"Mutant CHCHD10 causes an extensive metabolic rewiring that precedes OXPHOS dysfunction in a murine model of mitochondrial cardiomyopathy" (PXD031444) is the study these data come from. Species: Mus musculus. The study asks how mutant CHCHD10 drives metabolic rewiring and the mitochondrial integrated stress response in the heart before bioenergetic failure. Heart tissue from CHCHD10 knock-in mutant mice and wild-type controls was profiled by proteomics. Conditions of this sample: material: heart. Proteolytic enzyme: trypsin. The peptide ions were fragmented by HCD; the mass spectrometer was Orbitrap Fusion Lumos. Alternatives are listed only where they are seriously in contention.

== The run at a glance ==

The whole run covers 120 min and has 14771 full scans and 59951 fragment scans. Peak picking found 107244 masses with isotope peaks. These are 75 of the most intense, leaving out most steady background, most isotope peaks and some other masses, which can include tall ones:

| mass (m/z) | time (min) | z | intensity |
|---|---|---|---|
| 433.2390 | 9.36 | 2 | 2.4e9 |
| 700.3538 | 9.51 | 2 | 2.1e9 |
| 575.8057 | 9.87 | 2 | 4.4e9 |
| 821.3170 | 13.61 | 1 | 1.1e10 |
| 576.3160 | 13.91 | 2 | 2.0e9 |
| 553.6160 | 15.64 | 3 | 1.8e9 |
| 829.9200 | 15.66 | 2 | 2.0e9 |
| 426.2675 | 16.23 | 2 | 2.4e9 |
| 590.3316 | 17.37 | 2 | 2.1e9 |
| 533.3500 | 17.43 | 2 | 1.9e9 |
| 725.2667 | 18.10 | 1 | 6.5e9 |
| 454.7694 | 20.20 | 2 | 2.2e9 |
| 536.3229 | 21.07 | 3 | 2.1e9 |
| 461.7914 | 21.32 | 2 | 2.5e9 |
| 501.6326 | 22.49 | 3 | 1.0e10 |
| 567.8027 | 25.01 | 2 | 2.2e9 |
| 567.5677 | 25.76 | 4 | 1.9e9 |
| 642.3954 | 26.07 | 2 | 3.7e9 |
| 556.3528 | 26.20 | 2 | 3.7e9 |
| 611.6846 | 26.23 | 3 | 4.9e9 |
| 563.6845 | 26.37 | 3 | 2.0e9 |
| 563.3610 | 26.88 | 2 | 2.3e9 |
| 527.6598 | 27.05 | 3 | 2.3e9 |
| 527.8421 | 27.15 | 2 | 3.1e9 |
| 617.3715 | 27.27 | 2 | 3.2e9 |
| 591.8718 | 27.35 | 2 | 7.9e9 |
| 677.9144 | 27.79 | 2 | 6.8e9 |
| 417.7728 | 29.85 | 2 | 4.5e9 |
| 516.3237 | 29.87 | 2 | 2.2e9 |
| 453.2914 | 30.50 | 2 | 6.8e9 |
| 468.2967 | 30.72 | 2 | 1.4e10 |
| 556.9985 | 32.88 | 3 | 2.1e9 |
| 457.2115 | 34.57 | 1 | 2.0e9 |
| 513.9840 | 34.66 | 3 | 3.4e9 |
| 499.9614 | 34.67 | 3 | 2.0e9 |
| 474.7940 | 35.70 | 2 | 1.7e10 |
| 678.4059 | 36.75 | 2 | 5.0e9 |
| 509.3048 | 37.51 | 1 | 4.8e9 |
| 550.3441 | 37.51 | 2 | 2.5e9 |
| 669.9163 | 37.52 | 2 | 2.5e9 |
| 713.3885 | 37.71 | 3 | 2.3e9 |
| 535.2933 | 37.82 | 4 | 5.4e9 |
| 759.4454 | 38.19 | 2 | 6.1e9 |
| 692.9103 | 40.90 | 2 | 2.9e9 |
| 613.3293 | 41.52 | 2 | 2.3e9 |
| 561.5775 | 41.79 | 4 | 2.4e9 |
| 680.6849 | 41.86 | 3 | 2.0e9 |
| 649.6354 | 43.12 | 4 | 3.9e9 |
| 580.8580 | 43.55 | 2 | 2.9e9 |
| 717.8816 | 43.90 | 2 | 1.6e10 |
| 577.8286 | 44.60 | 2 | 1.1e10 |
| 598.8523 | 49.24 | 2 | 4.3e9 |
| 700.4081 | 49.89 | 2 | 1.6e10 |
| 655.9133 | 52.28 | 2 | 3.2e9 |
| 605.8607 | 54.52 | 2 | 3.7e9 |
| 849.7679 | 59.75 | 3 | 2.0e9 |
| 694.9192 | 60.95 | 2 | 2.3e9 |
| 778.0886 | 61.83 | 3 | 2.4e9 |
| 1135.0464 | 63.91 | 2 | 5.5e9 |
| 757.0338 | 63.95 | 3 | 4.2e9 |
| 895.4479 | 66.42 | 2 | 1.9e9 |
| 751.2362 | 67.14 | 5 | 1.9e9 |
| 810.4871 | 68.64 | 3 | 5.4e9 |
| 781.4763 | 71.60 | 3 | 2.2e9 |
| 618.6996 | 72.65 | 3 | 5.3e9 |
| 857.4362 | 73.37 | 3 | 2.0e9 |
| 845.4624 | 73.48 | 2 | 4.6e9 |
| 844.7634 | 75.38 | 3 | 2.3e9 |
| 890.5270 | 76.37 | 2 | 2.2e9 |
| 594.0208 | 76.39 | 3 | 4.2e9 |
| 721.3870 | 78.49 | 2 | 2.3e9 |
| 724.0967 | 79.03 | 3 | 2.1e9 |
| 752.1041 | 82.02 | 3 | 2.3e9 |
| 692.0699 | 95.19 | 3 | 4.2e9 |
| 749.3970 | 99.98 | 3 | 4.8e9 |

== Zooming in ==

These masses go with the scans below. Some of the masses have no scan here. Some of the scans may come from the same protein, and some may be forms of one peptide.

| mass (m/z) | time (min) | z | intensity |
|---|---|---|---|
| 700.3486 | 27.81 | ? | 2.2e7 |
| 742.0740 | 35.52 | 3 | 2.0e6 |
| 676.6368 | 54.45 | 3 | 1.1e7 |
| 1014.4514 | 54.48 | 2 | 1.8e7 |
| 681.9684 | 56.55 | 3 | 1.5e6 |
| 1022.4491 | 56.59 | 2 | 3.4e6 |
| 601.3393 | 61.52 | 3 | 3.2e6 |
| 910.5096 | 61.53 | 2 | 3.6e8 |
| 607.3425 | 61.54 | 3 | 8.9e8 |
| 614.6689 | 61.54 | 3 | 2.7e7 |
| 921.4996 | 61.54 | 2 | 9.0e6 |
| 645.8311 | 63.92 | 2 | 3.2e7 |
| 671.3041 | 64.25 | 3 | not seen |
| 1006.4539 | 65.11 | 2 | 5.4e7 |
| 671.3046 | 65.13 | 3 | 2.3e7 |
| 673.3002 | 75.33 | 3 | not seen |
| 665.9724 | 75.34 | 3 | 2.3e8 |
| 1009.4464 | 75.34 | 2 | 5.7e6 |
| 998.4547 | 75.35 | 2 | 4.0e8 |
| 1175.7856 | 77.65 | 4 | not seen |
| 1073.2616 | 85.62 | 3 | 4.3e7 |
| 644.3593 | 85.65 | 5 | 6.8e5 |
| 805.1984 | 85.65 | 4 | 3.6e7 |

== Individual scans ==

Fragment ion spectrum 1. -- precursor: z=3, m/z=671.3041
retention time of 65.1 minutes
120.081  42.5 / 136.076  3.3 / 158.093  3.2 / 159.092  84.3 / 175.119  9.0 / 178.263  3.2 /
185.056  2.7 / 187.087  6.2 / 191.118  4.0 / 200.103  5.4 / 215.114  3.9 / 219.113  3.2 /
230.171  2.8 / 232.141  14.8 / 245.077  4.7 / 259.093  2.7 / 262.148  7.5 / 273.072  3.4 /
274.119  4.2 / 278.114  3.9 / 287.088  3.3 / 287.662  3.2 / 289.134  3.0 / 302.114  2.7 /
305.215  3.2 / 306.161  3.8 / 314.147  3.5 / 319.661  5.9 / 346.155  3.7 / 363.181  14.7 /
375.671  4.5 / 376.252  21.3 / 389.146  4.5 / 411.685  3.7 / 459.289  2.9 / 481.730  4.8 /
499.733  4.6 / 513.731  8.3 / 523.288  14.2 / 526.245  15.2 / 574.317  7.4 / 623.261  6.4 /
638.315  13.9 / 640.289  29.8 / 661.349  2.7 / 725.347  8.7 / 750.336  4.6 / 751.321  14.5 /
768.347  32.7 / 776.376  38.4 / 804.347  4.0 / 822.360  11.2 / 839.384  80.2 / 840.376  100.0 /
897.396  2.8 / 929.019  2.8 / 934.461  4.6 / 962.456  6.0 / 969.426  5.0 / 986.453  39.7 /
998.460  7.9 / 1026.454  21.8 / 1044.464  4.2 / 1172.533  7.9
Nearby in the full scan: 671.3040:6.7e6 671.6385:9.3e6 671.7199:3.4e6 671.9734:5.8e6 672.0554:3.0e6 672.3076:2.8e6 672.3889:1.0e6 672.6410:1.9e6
Peptide candidates:
1) [TMTpro]-AM[Oxidation]DSDWFAQNYMGR | 0.99
Protein: Trifunctional enzyme subunit beta, mitochondrial (Hadhb, Q99JY0)
Peak assignments:
120.081: imm F
136.076: imm Y
158.093: y1-NH3
159.092: imm W
175.119: y1
191.118: internal FA-CO
200.103: internal AQ
215.114: y2-NH3
219.113: internal FA
232.141: y2
274.119: internal DW-CO
278.114: internal NY
302.114: internal DW
305.215: cleaved tag
314.147: internal AQN
346.155: y3-NH3
363.181: y3
376.252: b1
389.146: internal SDW
411.685: y7-NH3++
459.289: b2-CH4SO
523.288: b2
526.245: y4
574.317: b3-CH4SO
623.261: y5-NH3
638.315: b3
640.289: y5
661.349: b4-CH4SO
725.347: b4
751.321: y6-NH3
768.347: y6
776.376: b5-CH4SO
822.360: b5-H2O
839.384: y7
840.376: b5
962.456: b6-CH4SO
969.426: y8-NH3
986.453: y8
998.460: a6
1026.454: b6
1172.533: y9

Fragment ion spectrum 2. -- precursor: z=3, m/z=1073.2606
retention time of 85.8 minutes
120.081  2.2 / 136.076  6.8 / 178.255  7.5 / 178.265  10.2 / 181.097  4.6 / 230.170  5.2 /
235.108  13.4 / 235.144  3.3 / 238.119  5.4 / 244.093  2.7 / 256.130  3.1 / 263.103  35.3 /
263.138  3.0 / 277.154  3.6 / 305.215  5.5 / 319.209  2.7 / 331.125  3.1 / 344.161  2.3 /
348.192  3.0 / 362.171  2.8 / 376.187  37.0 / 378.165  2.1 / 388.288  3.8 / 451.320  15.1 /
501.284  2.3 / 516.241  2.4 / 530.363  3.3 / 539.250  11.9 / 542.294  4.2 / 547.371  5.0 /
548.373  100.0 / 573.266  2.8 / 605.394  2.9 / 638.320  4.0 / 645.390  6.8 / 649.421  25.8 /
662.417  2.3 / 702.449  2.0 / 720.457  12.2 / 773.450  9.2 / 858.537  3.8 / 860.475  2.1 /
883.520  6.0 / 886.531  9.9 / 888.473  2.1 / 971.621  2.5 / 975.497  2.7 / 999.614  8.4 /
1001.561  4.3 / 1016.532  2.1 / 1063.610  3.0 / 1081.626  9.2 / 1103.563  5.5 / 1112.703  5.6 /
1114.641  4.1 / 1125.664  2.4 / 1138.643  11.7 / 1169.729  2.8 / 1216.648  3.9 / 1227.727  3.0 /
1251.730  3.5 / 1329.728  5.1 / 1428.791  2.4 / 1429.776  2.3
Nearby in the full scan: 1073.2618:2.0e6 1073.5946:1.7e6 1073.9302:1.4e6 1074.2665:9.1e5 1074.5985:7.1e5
Peptide candidates:
1) DFIYVSQDPK[TMTpro]DQLLLGPTYATPK[TMTpro] | 0.99
Protein: Trifunctional enzyme subunit beta, mitochondrial (Hadhb, Q99JY0)
Peak assignments:
120.081: imm F
136.076: imm Y
235.108: a2
235.144: internal YV-CO
238.119: internal GPT-H2O
244.093: internal QD
256.130: internal GPT
263.103: b2
263.138: internal YV
277.154: internal IY
305.215: cleaved tag
331.125: internal SQD
344.161: internal PTY-H2O
348.192: a3
362.171: internal PTY
376.187: b3
451.320: y1
530.363: y2-H2O
539.250: b4
548.373: y2
638.320: b5
645.390: internal DPK[TMTpro]
649.421: y3
702.449: y4-H2O
720.457: y4
773.450: internal QDPK[TMTpro]
883.520: y5
886.531: internal PK[TMTpro]DQL
999.614: internal PK[TMTpro]DQLL
1063.610: y7-H2O
1081.626: y7
1125.664: y15++
1138.643: y8
1251.730: y9

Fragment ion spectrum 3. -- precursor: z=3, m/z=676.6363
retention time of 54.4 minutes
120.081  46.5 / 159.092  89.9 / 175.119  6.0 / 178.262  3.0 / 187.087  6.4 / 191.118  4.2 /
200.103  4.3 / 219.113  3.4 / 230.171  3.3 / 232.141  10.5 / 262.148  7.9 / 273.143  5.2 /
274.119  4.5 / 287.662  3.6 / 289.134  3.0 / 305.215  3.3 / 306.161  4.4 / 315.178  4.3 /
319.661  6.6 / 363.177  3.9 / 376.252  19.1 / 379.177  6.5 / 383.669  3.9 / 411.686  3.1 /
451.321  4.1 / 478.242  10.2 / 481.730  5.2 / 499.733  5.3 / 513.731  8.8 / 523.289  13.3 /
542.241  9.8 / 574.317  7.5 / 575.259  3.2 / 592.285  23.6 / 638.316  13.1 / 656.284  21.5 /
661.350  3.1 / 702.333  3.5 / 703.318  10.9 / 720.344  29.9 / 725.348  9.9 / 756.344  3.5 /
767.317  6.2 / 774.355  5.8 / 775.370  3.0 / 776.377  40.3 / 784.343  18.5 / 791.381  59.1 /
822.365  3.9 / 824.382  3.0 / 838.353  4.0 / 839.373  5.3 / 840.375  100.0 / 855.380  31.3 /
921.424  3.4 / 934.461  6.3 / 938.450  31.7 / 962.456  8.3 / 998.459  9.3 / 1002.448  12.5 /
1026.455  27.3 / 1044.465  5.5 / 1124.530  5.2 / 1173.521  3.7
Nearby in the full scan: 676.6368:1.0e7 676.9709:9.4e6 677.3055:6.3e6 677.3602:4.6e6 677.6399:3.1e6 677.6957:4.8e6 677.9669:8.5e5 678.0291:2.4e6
Compared with scan 1, this peptide measures about 16.00 Da heavier. Recurring here: that scan's b1, b2, b3, b4, b5, b6, y1 and y2. Moved by the same mass: scan 1's y3 to 379.177, y4 to 542.241, y5 to 656.284, y6 to 784.343, y7 to 855.380.
Peptide candidates:
1) [TMTpro]-AM[Oxidation]DSDWFAQNYM[Oxidation]GR | 0.99
Protein: Trifunctional enzyme subunit beta, mitochondrial (Hadhb, Q99JY0)
Peak assignments:
120.081: imm F
159.092: imm W
175.119: y1
191.118: internal FA-CO
200.103: internal AQ
219.113: internal FA
232.141: y2
305.215: cleaved tag
315.178: y3-CH4SO
376.252: b1
379.177: y3
478.242: y4-CH4SO
523.289: b2
542.241: y4
574.317: b3-CH4SO
592.285: y5-CH4SO
638.316: b3
656.284: y5
661.350: b4-CH4SO
720.344: y6-CH4SO
725.348: b4
767.317: y6-NH3
776.377: b5-CH4SO
784.343: y6
791.381: y7-CH4SO
822.365: b5-H2O
838.353: y7-NH3
840.375: b5
855.380: y7
938.450: y8-CH4SO
962.456: b6-CH4SO
998.459: a6
1002.448: y8
1026.455: b6
1124.530: y9-CH4SO
1173.521: b7

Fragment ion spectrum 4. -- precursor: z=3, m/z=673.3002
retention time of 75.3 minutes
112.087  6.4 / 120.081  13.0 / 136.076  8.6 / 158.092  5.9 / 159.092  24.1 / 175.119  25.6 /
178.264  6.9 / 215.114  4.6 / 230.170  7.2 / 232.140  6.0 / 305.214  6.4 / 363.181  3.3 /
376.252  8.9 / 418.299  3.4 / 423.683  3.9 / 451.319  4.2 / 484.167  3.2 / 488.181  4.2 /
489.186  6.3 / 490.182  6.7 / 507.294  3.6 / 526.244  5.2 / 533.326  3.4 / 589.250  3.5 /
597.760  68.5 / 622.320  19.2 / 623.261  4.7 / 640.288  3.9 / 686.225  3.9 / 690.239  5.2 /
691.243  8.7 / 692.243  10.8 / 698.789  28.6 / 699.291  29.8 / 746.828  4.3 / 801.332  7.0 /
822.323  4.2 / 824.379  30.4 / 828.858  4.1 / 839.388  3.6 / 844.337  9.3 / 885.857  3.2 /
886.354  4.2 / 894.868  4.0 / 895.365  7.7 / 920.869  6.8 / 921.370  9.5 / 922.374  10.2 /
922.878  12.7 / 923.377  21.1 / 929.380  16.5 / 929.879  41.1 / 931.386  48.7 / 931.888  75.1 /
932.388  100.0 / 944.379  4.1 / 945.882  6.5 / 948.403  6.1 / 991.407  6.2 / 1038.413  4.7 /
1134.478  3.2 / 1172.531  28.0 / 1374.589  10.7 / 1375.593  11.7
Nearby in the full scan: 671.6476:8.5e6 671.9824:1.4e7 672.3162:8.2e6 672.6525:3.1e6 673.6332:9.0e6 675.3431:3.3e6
Compared with scan 1, this peptide measures about 5.99 Da heavier. Recurring here: scan 1's b1, y1, y2, y3, y4, y5, y7 and y9.
Peptide candidates:
1) [TMTpro]-AMDSDWFAQNYMGR with a sodium ion in place of a proton (+21.982 Da); the site is not settled | 0.90
Protein: Trifunctional enzyme subunit beta, mitochondrial (Hadhb, Q99JY0)
Peak assignments:
112.087: imm R-NH3
120.081: imm F
136.076: imm Y
158.092: y1-NH3
159.092: imm W
175.119: y1
215.114: y2-NH3
232.140: y2
305.214: cleaved tag
363.181: y3
376.252: b1
507.294: b2
526.244: y4
622.320: b3
623.261: y5-NH3
640.288: y5
698.789: y11++
699.291: y11++ M+1
839.388: y7
1172.531: y9

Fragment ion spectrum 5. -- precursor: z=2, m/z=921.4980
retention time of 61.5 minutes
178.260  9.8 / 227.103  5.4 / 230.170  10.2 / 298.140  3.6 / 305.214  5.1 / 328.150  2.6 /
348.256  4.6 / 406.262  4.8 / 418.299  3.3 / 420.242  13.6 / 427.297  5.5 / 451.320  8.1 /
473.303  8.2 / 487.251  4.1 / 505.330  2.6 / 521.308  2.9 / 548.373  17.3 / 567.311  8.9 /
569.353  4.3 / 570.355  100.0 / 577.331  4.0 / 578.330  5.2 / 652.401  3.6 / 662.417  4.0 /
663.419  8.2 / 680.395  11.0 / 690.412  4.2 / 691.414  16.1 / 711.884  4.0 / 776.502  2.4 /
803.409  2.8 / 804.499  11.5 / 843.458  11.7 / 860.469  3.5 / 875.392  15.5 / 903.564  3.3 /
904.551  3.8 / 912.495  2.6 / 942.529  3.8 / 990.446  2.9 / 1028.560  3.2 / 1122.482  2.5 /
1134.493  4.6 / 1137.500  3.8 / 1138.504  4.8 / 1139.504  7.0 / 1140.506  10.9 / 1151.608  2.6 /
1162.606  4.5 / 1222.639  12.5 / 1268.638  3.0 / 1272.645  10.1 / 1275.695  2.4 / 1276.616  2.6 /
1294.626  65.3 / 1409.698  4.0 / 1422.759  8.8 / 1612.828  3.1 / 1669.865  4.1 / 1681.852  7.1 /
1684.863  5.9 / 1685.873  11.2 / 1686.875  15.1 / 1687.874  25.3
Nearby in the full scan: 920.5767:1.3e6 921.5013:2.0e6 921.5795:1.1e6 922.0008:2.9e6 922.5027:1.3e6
Peptide candidates:
1) [TMTpro]-DFIYVSQDPK[TMTpro] and a sodium ion in place of a proton (+21.982 Da), position not fixed by the fragments | 0.90
Protein: Trifunctional enzyme subunit beta, mitochondrial (Hadhb, Q99JY0)
Peak assignments:
305.214: cleaved tag
420.242: b1
451.320: y1
548.373: y2
567.311: b2
652.401: a3
680.395: b3
711.884: y9++
843.458: b4
912.495: precursor-H2O++
942.529: b5
1162.606: y7
1275.695: y8
1276.616: b8-H2O
1294.626: b8
1422.759: y9

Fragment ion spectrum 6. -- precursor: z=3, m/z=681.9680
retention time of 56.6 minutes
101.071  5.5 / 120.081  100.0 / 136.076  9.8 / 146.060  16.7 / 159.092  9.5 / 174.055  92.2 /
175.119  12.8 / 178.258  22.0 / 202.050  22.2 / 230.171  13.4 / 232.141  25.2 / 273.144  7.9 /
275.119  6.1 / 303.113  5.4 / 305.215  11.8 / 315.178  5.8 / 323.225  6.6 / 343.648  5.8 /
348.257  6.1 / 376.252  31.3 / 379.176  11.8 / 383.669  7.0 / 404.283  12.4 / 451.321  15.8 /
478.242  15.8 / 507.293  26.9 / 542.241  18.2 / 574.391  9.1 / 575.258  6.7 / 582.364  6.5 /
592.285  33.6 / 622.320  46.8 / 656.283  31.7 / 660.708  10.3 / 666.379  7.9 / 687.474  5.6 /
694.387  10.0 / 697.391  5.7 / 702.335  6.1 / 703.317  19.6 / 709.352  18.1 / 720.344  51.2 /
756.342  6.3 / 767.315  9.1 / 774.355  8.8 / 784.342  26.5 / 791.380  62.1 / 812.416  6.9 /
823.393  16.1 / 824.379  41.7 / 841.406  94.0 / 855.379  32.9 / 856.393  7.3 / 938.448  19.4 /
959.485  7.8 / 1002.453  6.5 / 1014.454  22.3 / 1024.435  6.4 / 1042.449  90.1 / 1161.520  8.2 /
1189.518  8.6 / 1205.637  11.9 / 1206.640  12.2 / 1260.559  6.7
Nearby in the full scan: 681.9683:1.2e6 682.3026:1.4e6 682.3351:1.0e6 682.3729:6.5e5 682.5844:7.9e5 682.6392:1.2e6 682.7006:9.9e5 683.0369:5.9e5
Relative to scan 3, the neutral mass is about 16.00 Da heavier. The peaks in common include that scan's y1, y2, y3, y4, y5, y6, y7 and y8. Shifted by that mass: scan 3's b6 to 1042.449, b7 to 1189.518.
Peptide candidates:
1) [TMTpro]-AMDSDW[Dioxidation]FAQNYM[Oxidation]GR | 0.90
Protein: Trifunctional enzyme subunit beta, mitochondrial (Hadhb, Q99JY0)
Peak assignments:
101.071: imm Q
120.081: imm F
136.076: imm Y
159.092: imm W
175.119: y1
232.141: y2
305.215: cleaved tag
315.178: y3-CH4SO
348.257: a1
376.252: b1
379.176: y3
478.242: y4-CH4SO
507.293: b2
542.241: y4
592.285: y5-CH4SO
622.320: b3
656.283: y5
709.352: b4
720.344: y6-CH4SO
767.315: y6-NH3
784.342: y6
791.380: y7-CH4SO
824.379: b5
855.379: y7
938.448: y8-CH4SO
1002.453: y8
1014.454: a6
1024.435: b6-H2O
1042.449: b6
1161.520: a7
1189.518: b7
1260.559: b8

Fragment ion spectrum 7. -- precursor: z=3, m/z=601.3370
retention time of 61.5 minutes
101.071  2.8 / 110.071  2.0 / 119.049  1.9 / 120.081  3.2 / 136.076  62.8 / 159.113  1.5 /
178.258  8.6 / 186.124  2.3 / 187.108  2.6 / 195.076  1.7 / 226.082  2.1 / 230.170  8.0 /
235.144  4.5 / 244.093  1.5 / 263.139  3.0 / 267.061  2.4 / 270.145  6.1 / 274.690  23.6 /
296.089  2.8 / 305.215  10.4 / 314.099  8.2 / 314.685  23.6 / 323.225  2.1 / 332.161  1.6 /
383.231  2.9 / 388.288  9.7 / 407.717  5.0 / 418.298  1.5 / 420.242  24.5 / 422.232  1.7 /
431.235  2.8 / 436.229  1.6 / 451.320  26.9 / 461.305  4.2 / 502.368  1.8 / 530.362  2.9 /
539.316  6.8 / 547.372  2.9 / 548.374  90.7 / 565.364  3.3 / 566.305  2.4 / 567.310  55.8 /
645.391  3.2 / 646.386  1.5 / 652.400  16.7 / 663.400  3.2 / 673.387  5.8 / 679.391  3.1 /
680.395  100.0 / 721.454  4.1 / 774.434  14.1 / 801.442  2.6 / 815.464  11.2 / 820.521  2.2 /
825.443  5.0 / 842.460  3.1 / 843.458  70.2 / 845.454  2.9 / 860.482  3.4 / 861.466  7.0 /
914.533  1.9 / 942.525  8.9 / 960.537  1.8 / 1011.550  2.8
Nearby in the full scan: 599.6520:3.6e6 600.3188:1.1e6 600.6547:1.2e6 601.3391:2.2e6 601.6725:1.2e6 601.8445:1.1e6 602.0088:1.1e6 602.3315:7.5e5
Relative to scan 5, this peptide measures about 39.99 Da lighter. Shared peaks include that scan's b1, b2, b3, b4, b5, y1 and y2.
Peptide candidates:
1) [TMTpro]-DFIYVS[Dehydrated]QDPK[TMTpro] | 0.90
Protein: Trifunctional enzyme subunit beta, mitochondrial (Hadhb, Q99JY0)
Peak assignments:
101.071: imm Q
120.081: imm F
136.076: imm Y
235.144: internal YV-CO
244.093: internal QD
263.139: internal YV
274.690: y2++
305.215: cleaved tag
332.161: internal YVS[Dehydrated]
420.242: b1
422.232: y5-NH3++
451.320: y1
530.362: y2-H2O
539.316: a2
548.374: y2
567.310: b2
645.391: y3-H2O
652.400: a3
663.400: y3
680.395: b3
774.434: y4-NH3
815.464: a4
825.443: b4-H2O
843.458: b4
860.482: y5
914.533: a5
942.525: b5
1011.550: b6

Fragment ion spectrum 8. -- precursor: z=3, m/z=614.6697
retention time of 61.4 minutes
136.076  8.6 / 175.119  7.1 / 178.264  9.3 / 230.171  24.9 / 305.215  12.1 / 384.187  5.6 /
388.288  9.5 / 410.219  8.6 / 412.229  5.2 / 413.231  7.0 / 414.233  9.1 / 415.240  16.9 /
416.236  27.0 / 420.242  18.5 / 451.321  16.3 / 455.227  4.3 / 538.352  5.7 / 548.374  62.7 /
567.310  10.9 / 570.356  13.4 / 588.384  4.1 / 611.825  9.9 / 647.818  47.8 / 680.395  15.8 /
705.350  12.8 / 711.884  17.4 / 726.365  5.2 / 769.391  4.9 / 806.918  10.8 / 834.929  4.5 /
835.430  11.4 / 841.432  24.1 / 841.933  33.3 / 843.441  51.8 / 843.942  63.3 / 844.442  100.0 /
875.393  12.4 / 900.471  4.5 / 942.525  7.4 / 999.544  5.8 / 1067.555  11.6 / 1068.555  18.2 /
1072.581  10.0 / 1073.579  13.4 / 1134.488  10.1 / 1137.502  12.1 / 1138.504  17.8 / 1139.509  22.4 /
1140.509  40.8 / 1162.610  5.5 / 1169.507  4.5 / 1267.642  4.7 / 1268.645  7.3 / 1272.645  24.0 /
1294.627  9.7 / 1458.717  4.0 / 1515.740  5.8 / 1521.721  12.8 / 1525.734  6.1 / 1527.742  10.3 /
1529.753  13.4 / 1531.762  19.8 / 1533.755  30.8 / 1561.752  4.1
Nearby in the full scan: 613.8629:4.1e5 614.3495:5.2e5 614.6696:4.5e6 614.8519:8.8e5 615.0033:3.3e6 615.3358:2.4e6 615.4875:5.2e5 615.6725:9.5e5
The same neutral mass as scan 5, in a different charge state and at about the same time. Recurring here: that scan's b2, b3, b5, b8, y1, y2, y7 and y9++.
Peptide candidates:
1) [TMTpro]-DFIYVSQDPK[TMTpro], carrying a sodium ion in place of a proton (+21.982 Da) at an undetermined site | 0.90
Protein: Trifunctional enzyme subunit beta, mitochondrial (Hadhb, Q99JY0)
Peak assignments:
136.076: imm Y
305.215: cleaved tag
420.242: b1
451.321: y1
548.374: y2
567.310: b2
680.395: b3
711.884: y9++
900.471: y5
942.525: b5
999.544: y6
1162.610: y7
1294.627: b8

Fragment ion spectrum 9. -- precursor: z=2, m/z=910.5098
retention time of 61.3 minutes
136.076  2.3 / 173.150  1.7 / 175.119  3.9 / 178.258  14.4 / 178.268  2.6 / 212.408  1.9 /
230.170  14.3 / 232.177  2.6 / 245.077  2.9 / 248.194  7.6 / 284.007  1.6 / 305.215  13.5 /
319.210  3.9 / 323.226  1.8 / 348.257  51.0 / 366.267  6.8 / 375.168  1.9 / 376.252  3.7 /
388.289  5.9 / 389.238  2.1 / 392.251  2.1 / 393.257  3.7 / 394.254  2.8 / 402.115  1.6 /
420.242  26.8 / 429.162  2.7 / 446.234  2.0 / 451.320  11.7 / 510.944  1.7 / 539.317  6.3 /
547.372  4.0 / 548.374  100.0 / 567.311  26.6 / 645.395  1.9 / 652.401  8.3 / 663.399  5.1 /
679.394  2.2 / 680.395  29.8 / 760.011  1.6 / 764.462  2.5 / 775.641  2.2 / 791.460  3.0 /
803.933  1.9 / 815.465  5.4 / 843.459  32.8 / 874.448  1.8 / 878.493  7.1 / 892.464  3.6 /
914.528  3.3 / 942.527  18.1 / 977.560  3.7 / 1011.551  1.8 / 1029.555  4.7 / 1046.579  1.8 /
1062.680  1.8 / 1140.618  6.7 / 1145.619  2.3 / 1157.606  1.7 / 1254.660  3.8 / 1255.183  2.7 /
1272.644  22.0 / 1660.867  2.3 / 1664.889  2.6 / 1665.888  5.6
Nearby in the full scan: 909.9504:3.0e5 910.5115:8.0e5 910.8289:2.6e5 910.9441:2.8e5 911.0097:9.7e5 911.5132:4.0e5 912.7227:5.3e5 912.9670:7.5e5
Compared with scan 7, the neutral mass is about 18.02 Da heavier. Shared peaks include scan 7's b1, b2, b3, b4, b5, y1, y2 and y3. Shifted by that mass: that scan's b6 to 1029.555, y5 to 878.493.
Peptide candidates:
1) [TMTpro]-DFIYVSQDPK[TMTpro] | 0.99
Protein: Trifunctional enzyme subunit beta, mitochondrial (Hadhb, Q99JY0)
Peak assignments:
136.076: imm Y
305.215: cleaved tag
392.251: a1
420.242: b1
451.320: y1
539.317: a2
548.374: y2
567.311: b2
645.395: y3-H2O
652.401: a3
663.399: y3
680.395: b3
791.460: y4
815.465: a4
843.459: b4
878.493: y5
914.528: a5
942.527: b5
977.560: y6
1011.551: b6-H2O
1029.555: b6
1140.618: y7
1272.644: b8

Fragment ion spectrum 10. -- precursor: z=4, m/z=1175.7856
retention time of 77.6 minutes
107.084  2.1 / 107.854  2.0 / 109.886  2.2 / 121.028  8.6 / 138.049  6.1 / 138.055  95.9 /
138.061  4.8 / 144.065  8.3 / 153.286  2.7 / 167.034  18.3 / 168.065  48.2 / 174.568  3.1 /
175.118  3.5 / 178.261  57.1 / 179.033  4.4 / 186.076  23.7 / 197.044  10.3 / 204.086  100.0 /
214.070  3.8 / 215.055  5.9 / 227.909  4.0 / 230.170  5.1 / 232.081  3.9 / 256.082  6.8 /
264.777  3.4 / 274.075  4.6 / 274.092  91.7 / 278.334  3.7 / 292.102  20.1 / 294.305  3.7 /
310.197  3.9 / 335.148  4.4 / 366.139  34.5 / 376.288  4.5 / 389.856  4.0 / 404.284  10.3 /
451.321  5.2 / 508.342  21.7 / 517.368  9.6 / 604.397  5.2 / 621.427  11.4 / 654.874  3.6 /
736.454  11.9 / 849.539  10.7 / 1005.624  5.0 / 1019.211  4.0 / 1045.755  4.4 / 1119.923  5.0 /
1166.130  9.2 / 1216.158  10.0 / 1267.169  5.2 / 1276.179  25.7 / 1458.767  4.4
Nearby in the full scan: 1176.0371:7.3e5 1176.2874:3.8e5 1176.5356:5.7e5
Peptide candidates: no peptide assigned

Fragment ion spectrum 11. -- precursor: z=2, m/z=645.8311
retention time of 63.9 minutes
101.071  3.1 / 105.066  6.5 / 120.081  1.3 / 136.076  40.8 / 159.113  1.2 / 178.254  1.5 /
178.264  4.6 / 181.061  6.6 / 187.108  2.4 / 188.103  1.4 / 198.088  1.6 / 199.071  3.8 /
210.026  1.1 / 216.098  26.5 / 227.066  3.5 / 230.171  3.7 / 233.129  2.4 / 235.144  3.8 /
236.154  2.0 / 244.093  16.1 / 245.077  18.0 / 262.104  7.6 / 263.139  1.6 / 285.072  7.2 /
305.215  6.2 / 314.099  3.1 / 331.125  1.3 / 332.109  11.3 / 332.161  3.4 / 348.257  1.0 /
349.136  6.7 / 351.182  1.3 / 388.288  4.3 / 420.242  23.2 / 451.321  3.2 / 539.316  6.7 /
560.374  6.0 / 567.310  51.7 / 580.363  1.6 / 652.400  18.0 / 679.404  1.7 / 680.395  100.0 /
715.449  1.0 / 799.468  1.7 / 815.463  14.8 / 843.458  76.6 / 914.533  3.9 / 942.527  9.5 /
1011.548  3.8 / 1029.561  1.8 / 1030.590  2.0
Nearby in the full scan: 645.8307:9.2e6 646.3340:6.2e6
Against scan 9, the neutral mass is about 529.36 Da lighter. The peaks in common include that scan's b1, b2, b3, b4, b5 and b6. Shifted by that mass: that scan's y4 to 262.104 (y2 here), y5 to 349.136 (y3 here).
Peptide candidates:
1) [TMTpro]-DFIYVSQD | 0.99
Protein: Trifunctional enzyme subunit beta, mitochondrial (Hadhb, Q99JY0)
Peak assignments:
101.071: imm Q
120.081: imm F
136.076: imm Y
159.113: internal VS-CO
187.108: internal VS
188.103: internal SQ-CO
198.088: internal SQ-H2O
216.098: internal SQ
235.144: internal YV-CO
244.093: y2-H2O
245.077: y2-NH3
262.104: y2
263.139: internal YV
305.215: cleaved tag
331.125: y3-H2O
332.109: y3-NH3
349.136: y3
420.242: b1
539.316: a2
567.310: b2
652.400: a3
680.395: b3
815.463: a4
843.458: b4
914.533: a5
942.527: b5
1011.548: b6-H2O
1029.561: b6

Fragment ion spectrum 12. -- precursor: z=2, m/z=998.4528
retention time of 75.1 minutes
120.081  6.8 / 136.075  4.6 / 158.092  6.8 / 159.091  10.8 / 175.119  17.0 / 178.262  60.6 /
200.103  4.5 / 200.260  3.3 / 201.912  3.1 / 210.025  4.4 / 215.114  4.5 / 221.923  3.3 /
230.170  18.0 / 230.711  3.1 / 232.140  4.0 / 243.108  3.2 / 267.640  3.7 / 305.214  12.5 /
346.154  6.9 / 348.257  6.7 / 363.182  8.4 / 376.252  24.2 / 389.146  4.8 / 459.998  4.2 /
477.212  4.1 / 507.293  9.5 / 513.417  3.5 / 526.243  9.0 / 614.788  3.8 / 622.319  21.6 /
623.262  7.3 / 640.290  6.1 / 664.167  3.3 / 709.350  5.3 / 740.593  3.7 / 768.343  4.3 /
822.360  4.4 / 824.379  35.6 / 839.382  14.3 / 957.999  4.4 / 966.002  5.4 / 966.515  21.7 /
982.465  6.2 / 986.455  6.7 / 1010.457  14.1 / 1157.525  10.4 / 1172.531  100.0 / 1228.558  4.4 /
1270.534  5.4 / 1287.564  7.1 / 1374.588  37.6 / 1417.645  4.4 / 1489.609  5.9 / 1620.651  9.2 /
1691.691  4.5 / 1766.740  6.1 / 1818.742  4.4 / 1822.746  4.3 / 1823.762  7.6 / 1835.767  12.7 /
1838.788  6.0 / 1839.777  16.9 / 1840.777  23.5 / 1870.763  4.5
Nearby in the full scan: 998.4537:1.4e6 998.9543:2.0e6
Relative to scan 1, the neutral mass is about 16.00 Da lighter. Shared peaks include that scan's y2, y3, y4, y5, y6, y7, y8 and y9. Shifted by that mass: scan 1's b2 to 507.293, b3 to 622.319, b4 to 709.350, b5 to 824.379, b6 to 1010.457.
Peptide candidates:
1) [TMTpro]-AMDSDWFAQNYMGR | 0.99
Protein: Trifunctional enzyme subunit beta, mitochondrial (Hadhb, Q99JY0)
Peak assignments:
120.081: imm F
136.075: imm Y
158.092: y1-NH3
159.091: imm W
175.119: y1
200.103: internal AQ
215.114: y2-NH3
232.140: y2
243.108: internal QN
305.214: cleaved tag
346.154: y3-NH3
348.257: a1
363.182: y3
376.252: b1
389.146: internal SDW
477.212: internal AQNY
507.293: b2
526.243: y4
622.319: b3
623.262: y5-NH3
640.290: y5
709.350: b4
768.343: y6
822.360: y7-NH3
824.379: b5
839.382: y7
982.465: a6
986.455: y8
1010.457: b6
1157.525: b7
1172.531: y9
1228.558: b8
1270.534: y10-NH3
1287.564: y10
1374.588: y11
1489.609: y12
1620.651: y13

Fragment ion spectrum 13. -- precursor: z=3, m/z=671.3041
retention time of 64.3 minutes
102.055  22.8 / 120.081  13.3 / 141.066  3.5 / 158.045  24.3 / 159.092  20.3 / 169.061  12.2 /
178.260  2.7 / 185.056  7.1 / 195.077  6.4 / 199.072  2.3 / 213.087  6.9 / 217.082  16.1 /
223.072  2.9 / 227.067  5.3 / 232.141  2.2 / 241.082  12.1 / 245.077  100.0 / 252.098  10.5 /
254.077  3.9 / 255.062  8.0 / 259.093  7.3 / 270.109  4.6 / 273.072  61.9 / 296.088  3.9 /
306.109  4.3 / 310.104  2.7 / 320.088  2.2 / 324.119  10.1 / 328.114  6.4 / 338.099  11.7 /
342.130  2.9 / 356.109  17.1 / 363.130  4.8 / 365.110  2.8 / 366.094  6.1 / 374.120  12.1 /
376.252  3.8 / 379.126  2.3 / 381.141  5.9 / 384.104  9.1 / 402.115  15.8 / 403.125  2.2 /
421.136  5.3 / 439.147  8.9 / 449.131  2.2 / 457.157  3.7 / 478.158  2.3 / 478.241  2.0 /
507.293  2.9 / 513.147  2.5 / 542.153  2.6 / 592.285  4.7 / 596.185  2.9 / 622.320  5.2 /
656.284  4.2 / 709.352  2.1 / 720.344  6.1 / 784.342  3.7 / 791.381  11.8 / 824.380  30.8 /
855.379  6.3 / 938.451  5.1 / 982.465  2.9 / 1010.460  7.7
Relative to scan 3, this peptide measures about 16.00 Da lighter. Recurring here: scan 3's b1, y2, y5, y6 and y7. Shifted by that mass: scan 3's b2 to 507.293, b3 to 622.320, b4 to 709.352, b5 to 824.380, b6 to 1010.460.
Peptide candidates:
1) [TMTpro]-AMDSDWFAQNYM[Oxidation]GR | 0.99
Protein: Trifunctional enzyme subunit beta, mitochondrial (Hadhb, Q99JY0)
Peak assignments:
120.081: imm F
159.092: imm W
232.141: y2
376.252: b1
478.241: y4-CH4SO
507.293: b2
592.285: y5-CH4SO
622.320: b3
656.284: y5
709.352: b4
720.344: y6-CH4SO
784.342: y6
791.381: y7-CH4SO
824.380: b5
855.379: y7
938.451: y8-CH4SO
982.465: a6
1010.460: b6

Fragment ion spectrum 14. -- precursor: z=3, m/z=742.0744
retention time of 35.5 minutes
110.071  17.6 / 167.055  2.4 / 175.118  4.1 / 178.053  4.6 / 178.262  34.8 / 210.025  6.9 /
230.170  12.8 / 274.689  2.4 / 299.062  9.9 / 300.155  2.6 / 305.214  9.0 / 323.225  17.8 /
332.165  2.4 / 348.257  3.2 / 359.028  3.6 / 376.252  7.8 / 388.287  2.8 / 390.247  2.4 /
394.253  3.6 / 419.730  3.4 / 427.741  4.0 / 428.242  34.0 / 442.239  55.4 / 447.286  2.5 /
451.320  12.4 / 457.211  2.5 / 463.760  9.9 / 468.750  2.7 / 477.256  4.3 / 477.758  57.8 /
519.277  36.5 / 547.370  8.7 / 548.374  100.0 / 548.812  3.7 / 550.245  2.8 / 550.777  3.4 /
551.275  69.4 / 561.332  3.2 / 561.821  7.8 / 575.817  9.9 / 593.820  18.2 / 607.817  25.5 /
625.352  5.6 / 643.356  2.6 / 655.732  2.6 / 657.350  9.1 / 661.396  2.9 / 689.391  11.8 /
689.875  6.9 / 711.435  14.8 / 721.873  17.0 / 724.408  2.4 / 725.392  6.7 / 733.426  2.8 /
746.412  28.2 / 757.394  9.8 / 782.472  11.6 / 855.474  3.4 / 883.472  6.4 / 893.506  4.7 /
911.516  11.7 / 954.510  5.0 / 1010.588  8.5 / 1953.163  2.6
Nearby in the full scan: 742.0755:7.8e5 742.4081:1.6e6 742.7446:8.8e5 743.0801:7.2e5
Peptide candidates:
1) [TMTpro]-AAGGQGHAM[Oxidation]IVEAYPK[TMTpro] | 0.99
Protein: Trifunctional enzyme subunit beta, mitochondrial (Hadhb, Q99JY0)
Peak assignments:
110.071: imm H
274.689: y2++
300.155: internal VEA
305.214: cleaved tag
332.165: internal AM[Oxidation]I
348.257: a1
376.252: b1
442.239: b7++
447.286: b2
451.320: y1
468.750: b8-H2O++
477.758: b8++
548.374: y2
551.275: b9++
561.332: b4
607.817: b10++
657.350: b11++
661.396: a5
689.391: b5
711.435: y3
721.873: b12++
746.412: b6
757.394: b13++
782.472: y4
855.474: a7
883.472: b7
893.506: y5-H2O
911.516: y5
954.510: b8
1010.588: y6

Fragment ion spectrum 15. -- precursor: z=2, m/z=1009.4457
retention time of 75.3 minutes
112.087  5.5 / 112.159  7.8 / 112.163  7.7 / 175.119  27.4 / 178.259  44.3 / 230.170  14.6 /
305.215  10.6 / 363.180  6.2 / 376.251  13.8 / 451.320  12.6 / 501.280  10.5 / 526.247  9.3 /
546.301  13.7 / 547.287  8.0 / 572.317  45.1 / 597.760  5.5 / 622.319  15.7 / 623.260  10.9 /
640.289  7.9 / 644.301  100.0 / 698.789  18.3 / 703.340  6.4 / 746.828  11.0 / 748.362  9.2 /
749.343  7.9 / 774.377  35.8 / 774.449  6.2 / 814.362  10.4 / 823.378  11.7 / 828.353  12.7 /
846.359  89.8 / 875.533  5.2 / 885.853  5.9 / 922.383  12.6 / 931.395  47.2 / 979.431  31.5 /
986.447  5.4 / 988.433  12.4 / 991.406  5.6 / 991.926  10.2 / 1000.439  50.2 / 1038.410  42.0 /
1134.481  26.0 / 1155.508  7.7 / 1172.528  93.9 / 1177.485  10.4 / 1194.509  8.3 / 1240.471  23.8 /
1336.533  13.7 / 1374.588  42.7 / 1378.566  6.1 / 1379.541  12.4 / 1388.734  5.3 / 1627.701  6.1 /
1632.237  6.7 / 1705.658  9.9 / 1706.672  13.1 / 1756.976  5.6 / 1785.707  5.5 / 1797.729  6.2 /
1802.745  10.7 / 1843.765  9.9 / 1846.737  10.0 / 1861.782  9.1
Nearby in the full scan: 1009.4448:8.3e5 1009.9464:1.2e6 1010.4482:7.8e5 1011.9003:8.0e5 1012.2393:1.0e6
The same neutral mass as scan 4, in a different charge state and at about the same time. A modification may sit on another residue here, which would move the fragments between the two sites. The peaks in common include scan 4's b1, y1, y3, y4, y5 and y9.
Peptide candidates:
1) [TMTpro]-AMDSDWFAQNYMGR, carrying a sodium ion in place of a proton (+21.982 Da) at an undetermined site | 0.90
Protein: Trifunctional enzyme subunit beta, mitochondrial (Hadhb, Q99JY0)
Peak assignments:
112.087: imm R-NH3
175.119: y1
305.215: cleaved tag
363.180: y3
376.251: b1
526.247: y4
623.260: y5-NH3
640.289: y5
644.301: b3
828.353: b5-H2O
846.359: b5
986.447: y8
1000.439: precursor-H2O++
1155.508: y9-NH3
1172.528: y9
1374.588: y11
1843.765: b13

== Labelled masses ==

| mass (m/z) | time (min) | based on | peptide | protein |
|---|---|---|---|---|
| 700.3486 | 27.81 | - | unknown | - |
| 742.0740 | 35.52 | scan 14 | [TMTpro]-AAGGQGHAM[Oxidation]IVEAYPK[TMTpro] | Hadhb |
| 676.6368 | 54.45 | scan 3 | [TMTpro]-AM[Oxidation]DSDWFAQNYM[Oxidation]GR | Hadhb |
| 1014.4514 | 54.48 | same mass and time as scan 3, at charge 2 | [TMTpro]-AM[Oxidation]DSDWFAQNYM[Oxidation]GR | Hadhb |
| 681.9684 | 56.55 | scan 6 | [TMTpro]-AMDSDW[Dioxidation]FAQNYM[Oxidation]GR | Hadhb |
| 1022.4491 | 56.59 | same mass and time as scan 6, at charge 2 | [TMTpro]-AMDSDW[Dioxidation]FAQNYM[Oxidation]GR | Hadhb |
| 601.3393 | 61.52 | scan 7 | [TMTpro]-DFIYVS[Dehydrated]QDPK[TMTpro] | Hadhb |
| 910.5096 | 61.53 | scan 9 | [TMTpro]-DFIYVSQDPK[TMTpro] | Hadhb |
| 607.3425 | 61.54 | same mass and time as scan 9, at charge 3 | [TMTpro]-DFIYVSQDPK[TMTpro] | Hadhb |
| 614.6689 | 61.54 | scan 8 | [TMTpro]-DFIYVSQDPK[TMTpro], carrying a sodium ion in place of a proton (+21.982 Da) at an undetermined site | Hadhb |
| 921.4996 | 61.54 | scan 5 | [TMTpro]-DFIYVSQDPK[TMTpro] and a sodium ion in place of a proton (+21.982 Da), position not fixed by the fragments | Hadhb |
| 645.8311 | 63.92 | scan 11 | [TMTpro]-DFIYVSQD | Hadhb |
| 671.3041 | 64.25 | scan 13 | [TMTpro]-AMDSDWFAQNYM[Oxidation]GR | Hadhb |
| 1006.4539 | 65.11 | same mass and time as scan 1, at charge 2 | [TMTpro]-AM[Oxidation]DSDWFAQNYMGR | Hadhb |
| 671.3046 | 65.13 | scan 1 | [TMTpro]-AM[Oxidation]DSDWFAQNYMGR | Hadhb |
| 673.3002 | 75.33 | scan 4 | [TMTpro]-AMDSDWFAQNYMGR with a sodium ion in place of a proton (+21.982 Da); the site is not settled | Hadhb |
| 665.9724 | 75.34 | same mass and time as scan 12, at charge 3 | [TMTpro]-AMDSDWFAQNYMGR | Hadhb |
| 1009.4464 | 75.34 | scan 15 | [TMTpro]-AMDSDWFAQNYMGR plus a sodium ion in place of a proton (+21.982 Da), site not determined | Hadhb |
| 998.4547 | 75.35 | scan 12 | [TMTpro]-AMDSDWFAQNYMGR | Hadhb |
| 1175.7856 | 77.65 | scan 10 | unknown | - |
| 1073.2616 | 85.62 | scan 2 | DFIYVSQDPK[TMTpro]DQLLLGPTYATPK[TMTpro] | Hadhb |
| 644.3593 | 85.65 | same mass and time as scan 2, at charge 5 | DFIYVSQDPK[TMTpro]DQLLLGPTYATPK[TMTpro] | Hadhb |
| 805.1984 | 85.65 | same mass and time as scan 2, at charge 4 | DFIYVSQDPK[TMTpro]DQLLLGPTYATPK[TMTpro] | Hadhb |

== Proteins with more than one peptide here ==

- Scans 1, 2, 3, 4, 5, 6, 7, 8, 9, 11, 12, 13, 14 and 15: 5 peptides of Trifunctional enzyme subunit beta, mitochondrial (Hadhb, Q99JY0). These scans cover residues 340-362, 393-406 and 460-475 of its 475 residues.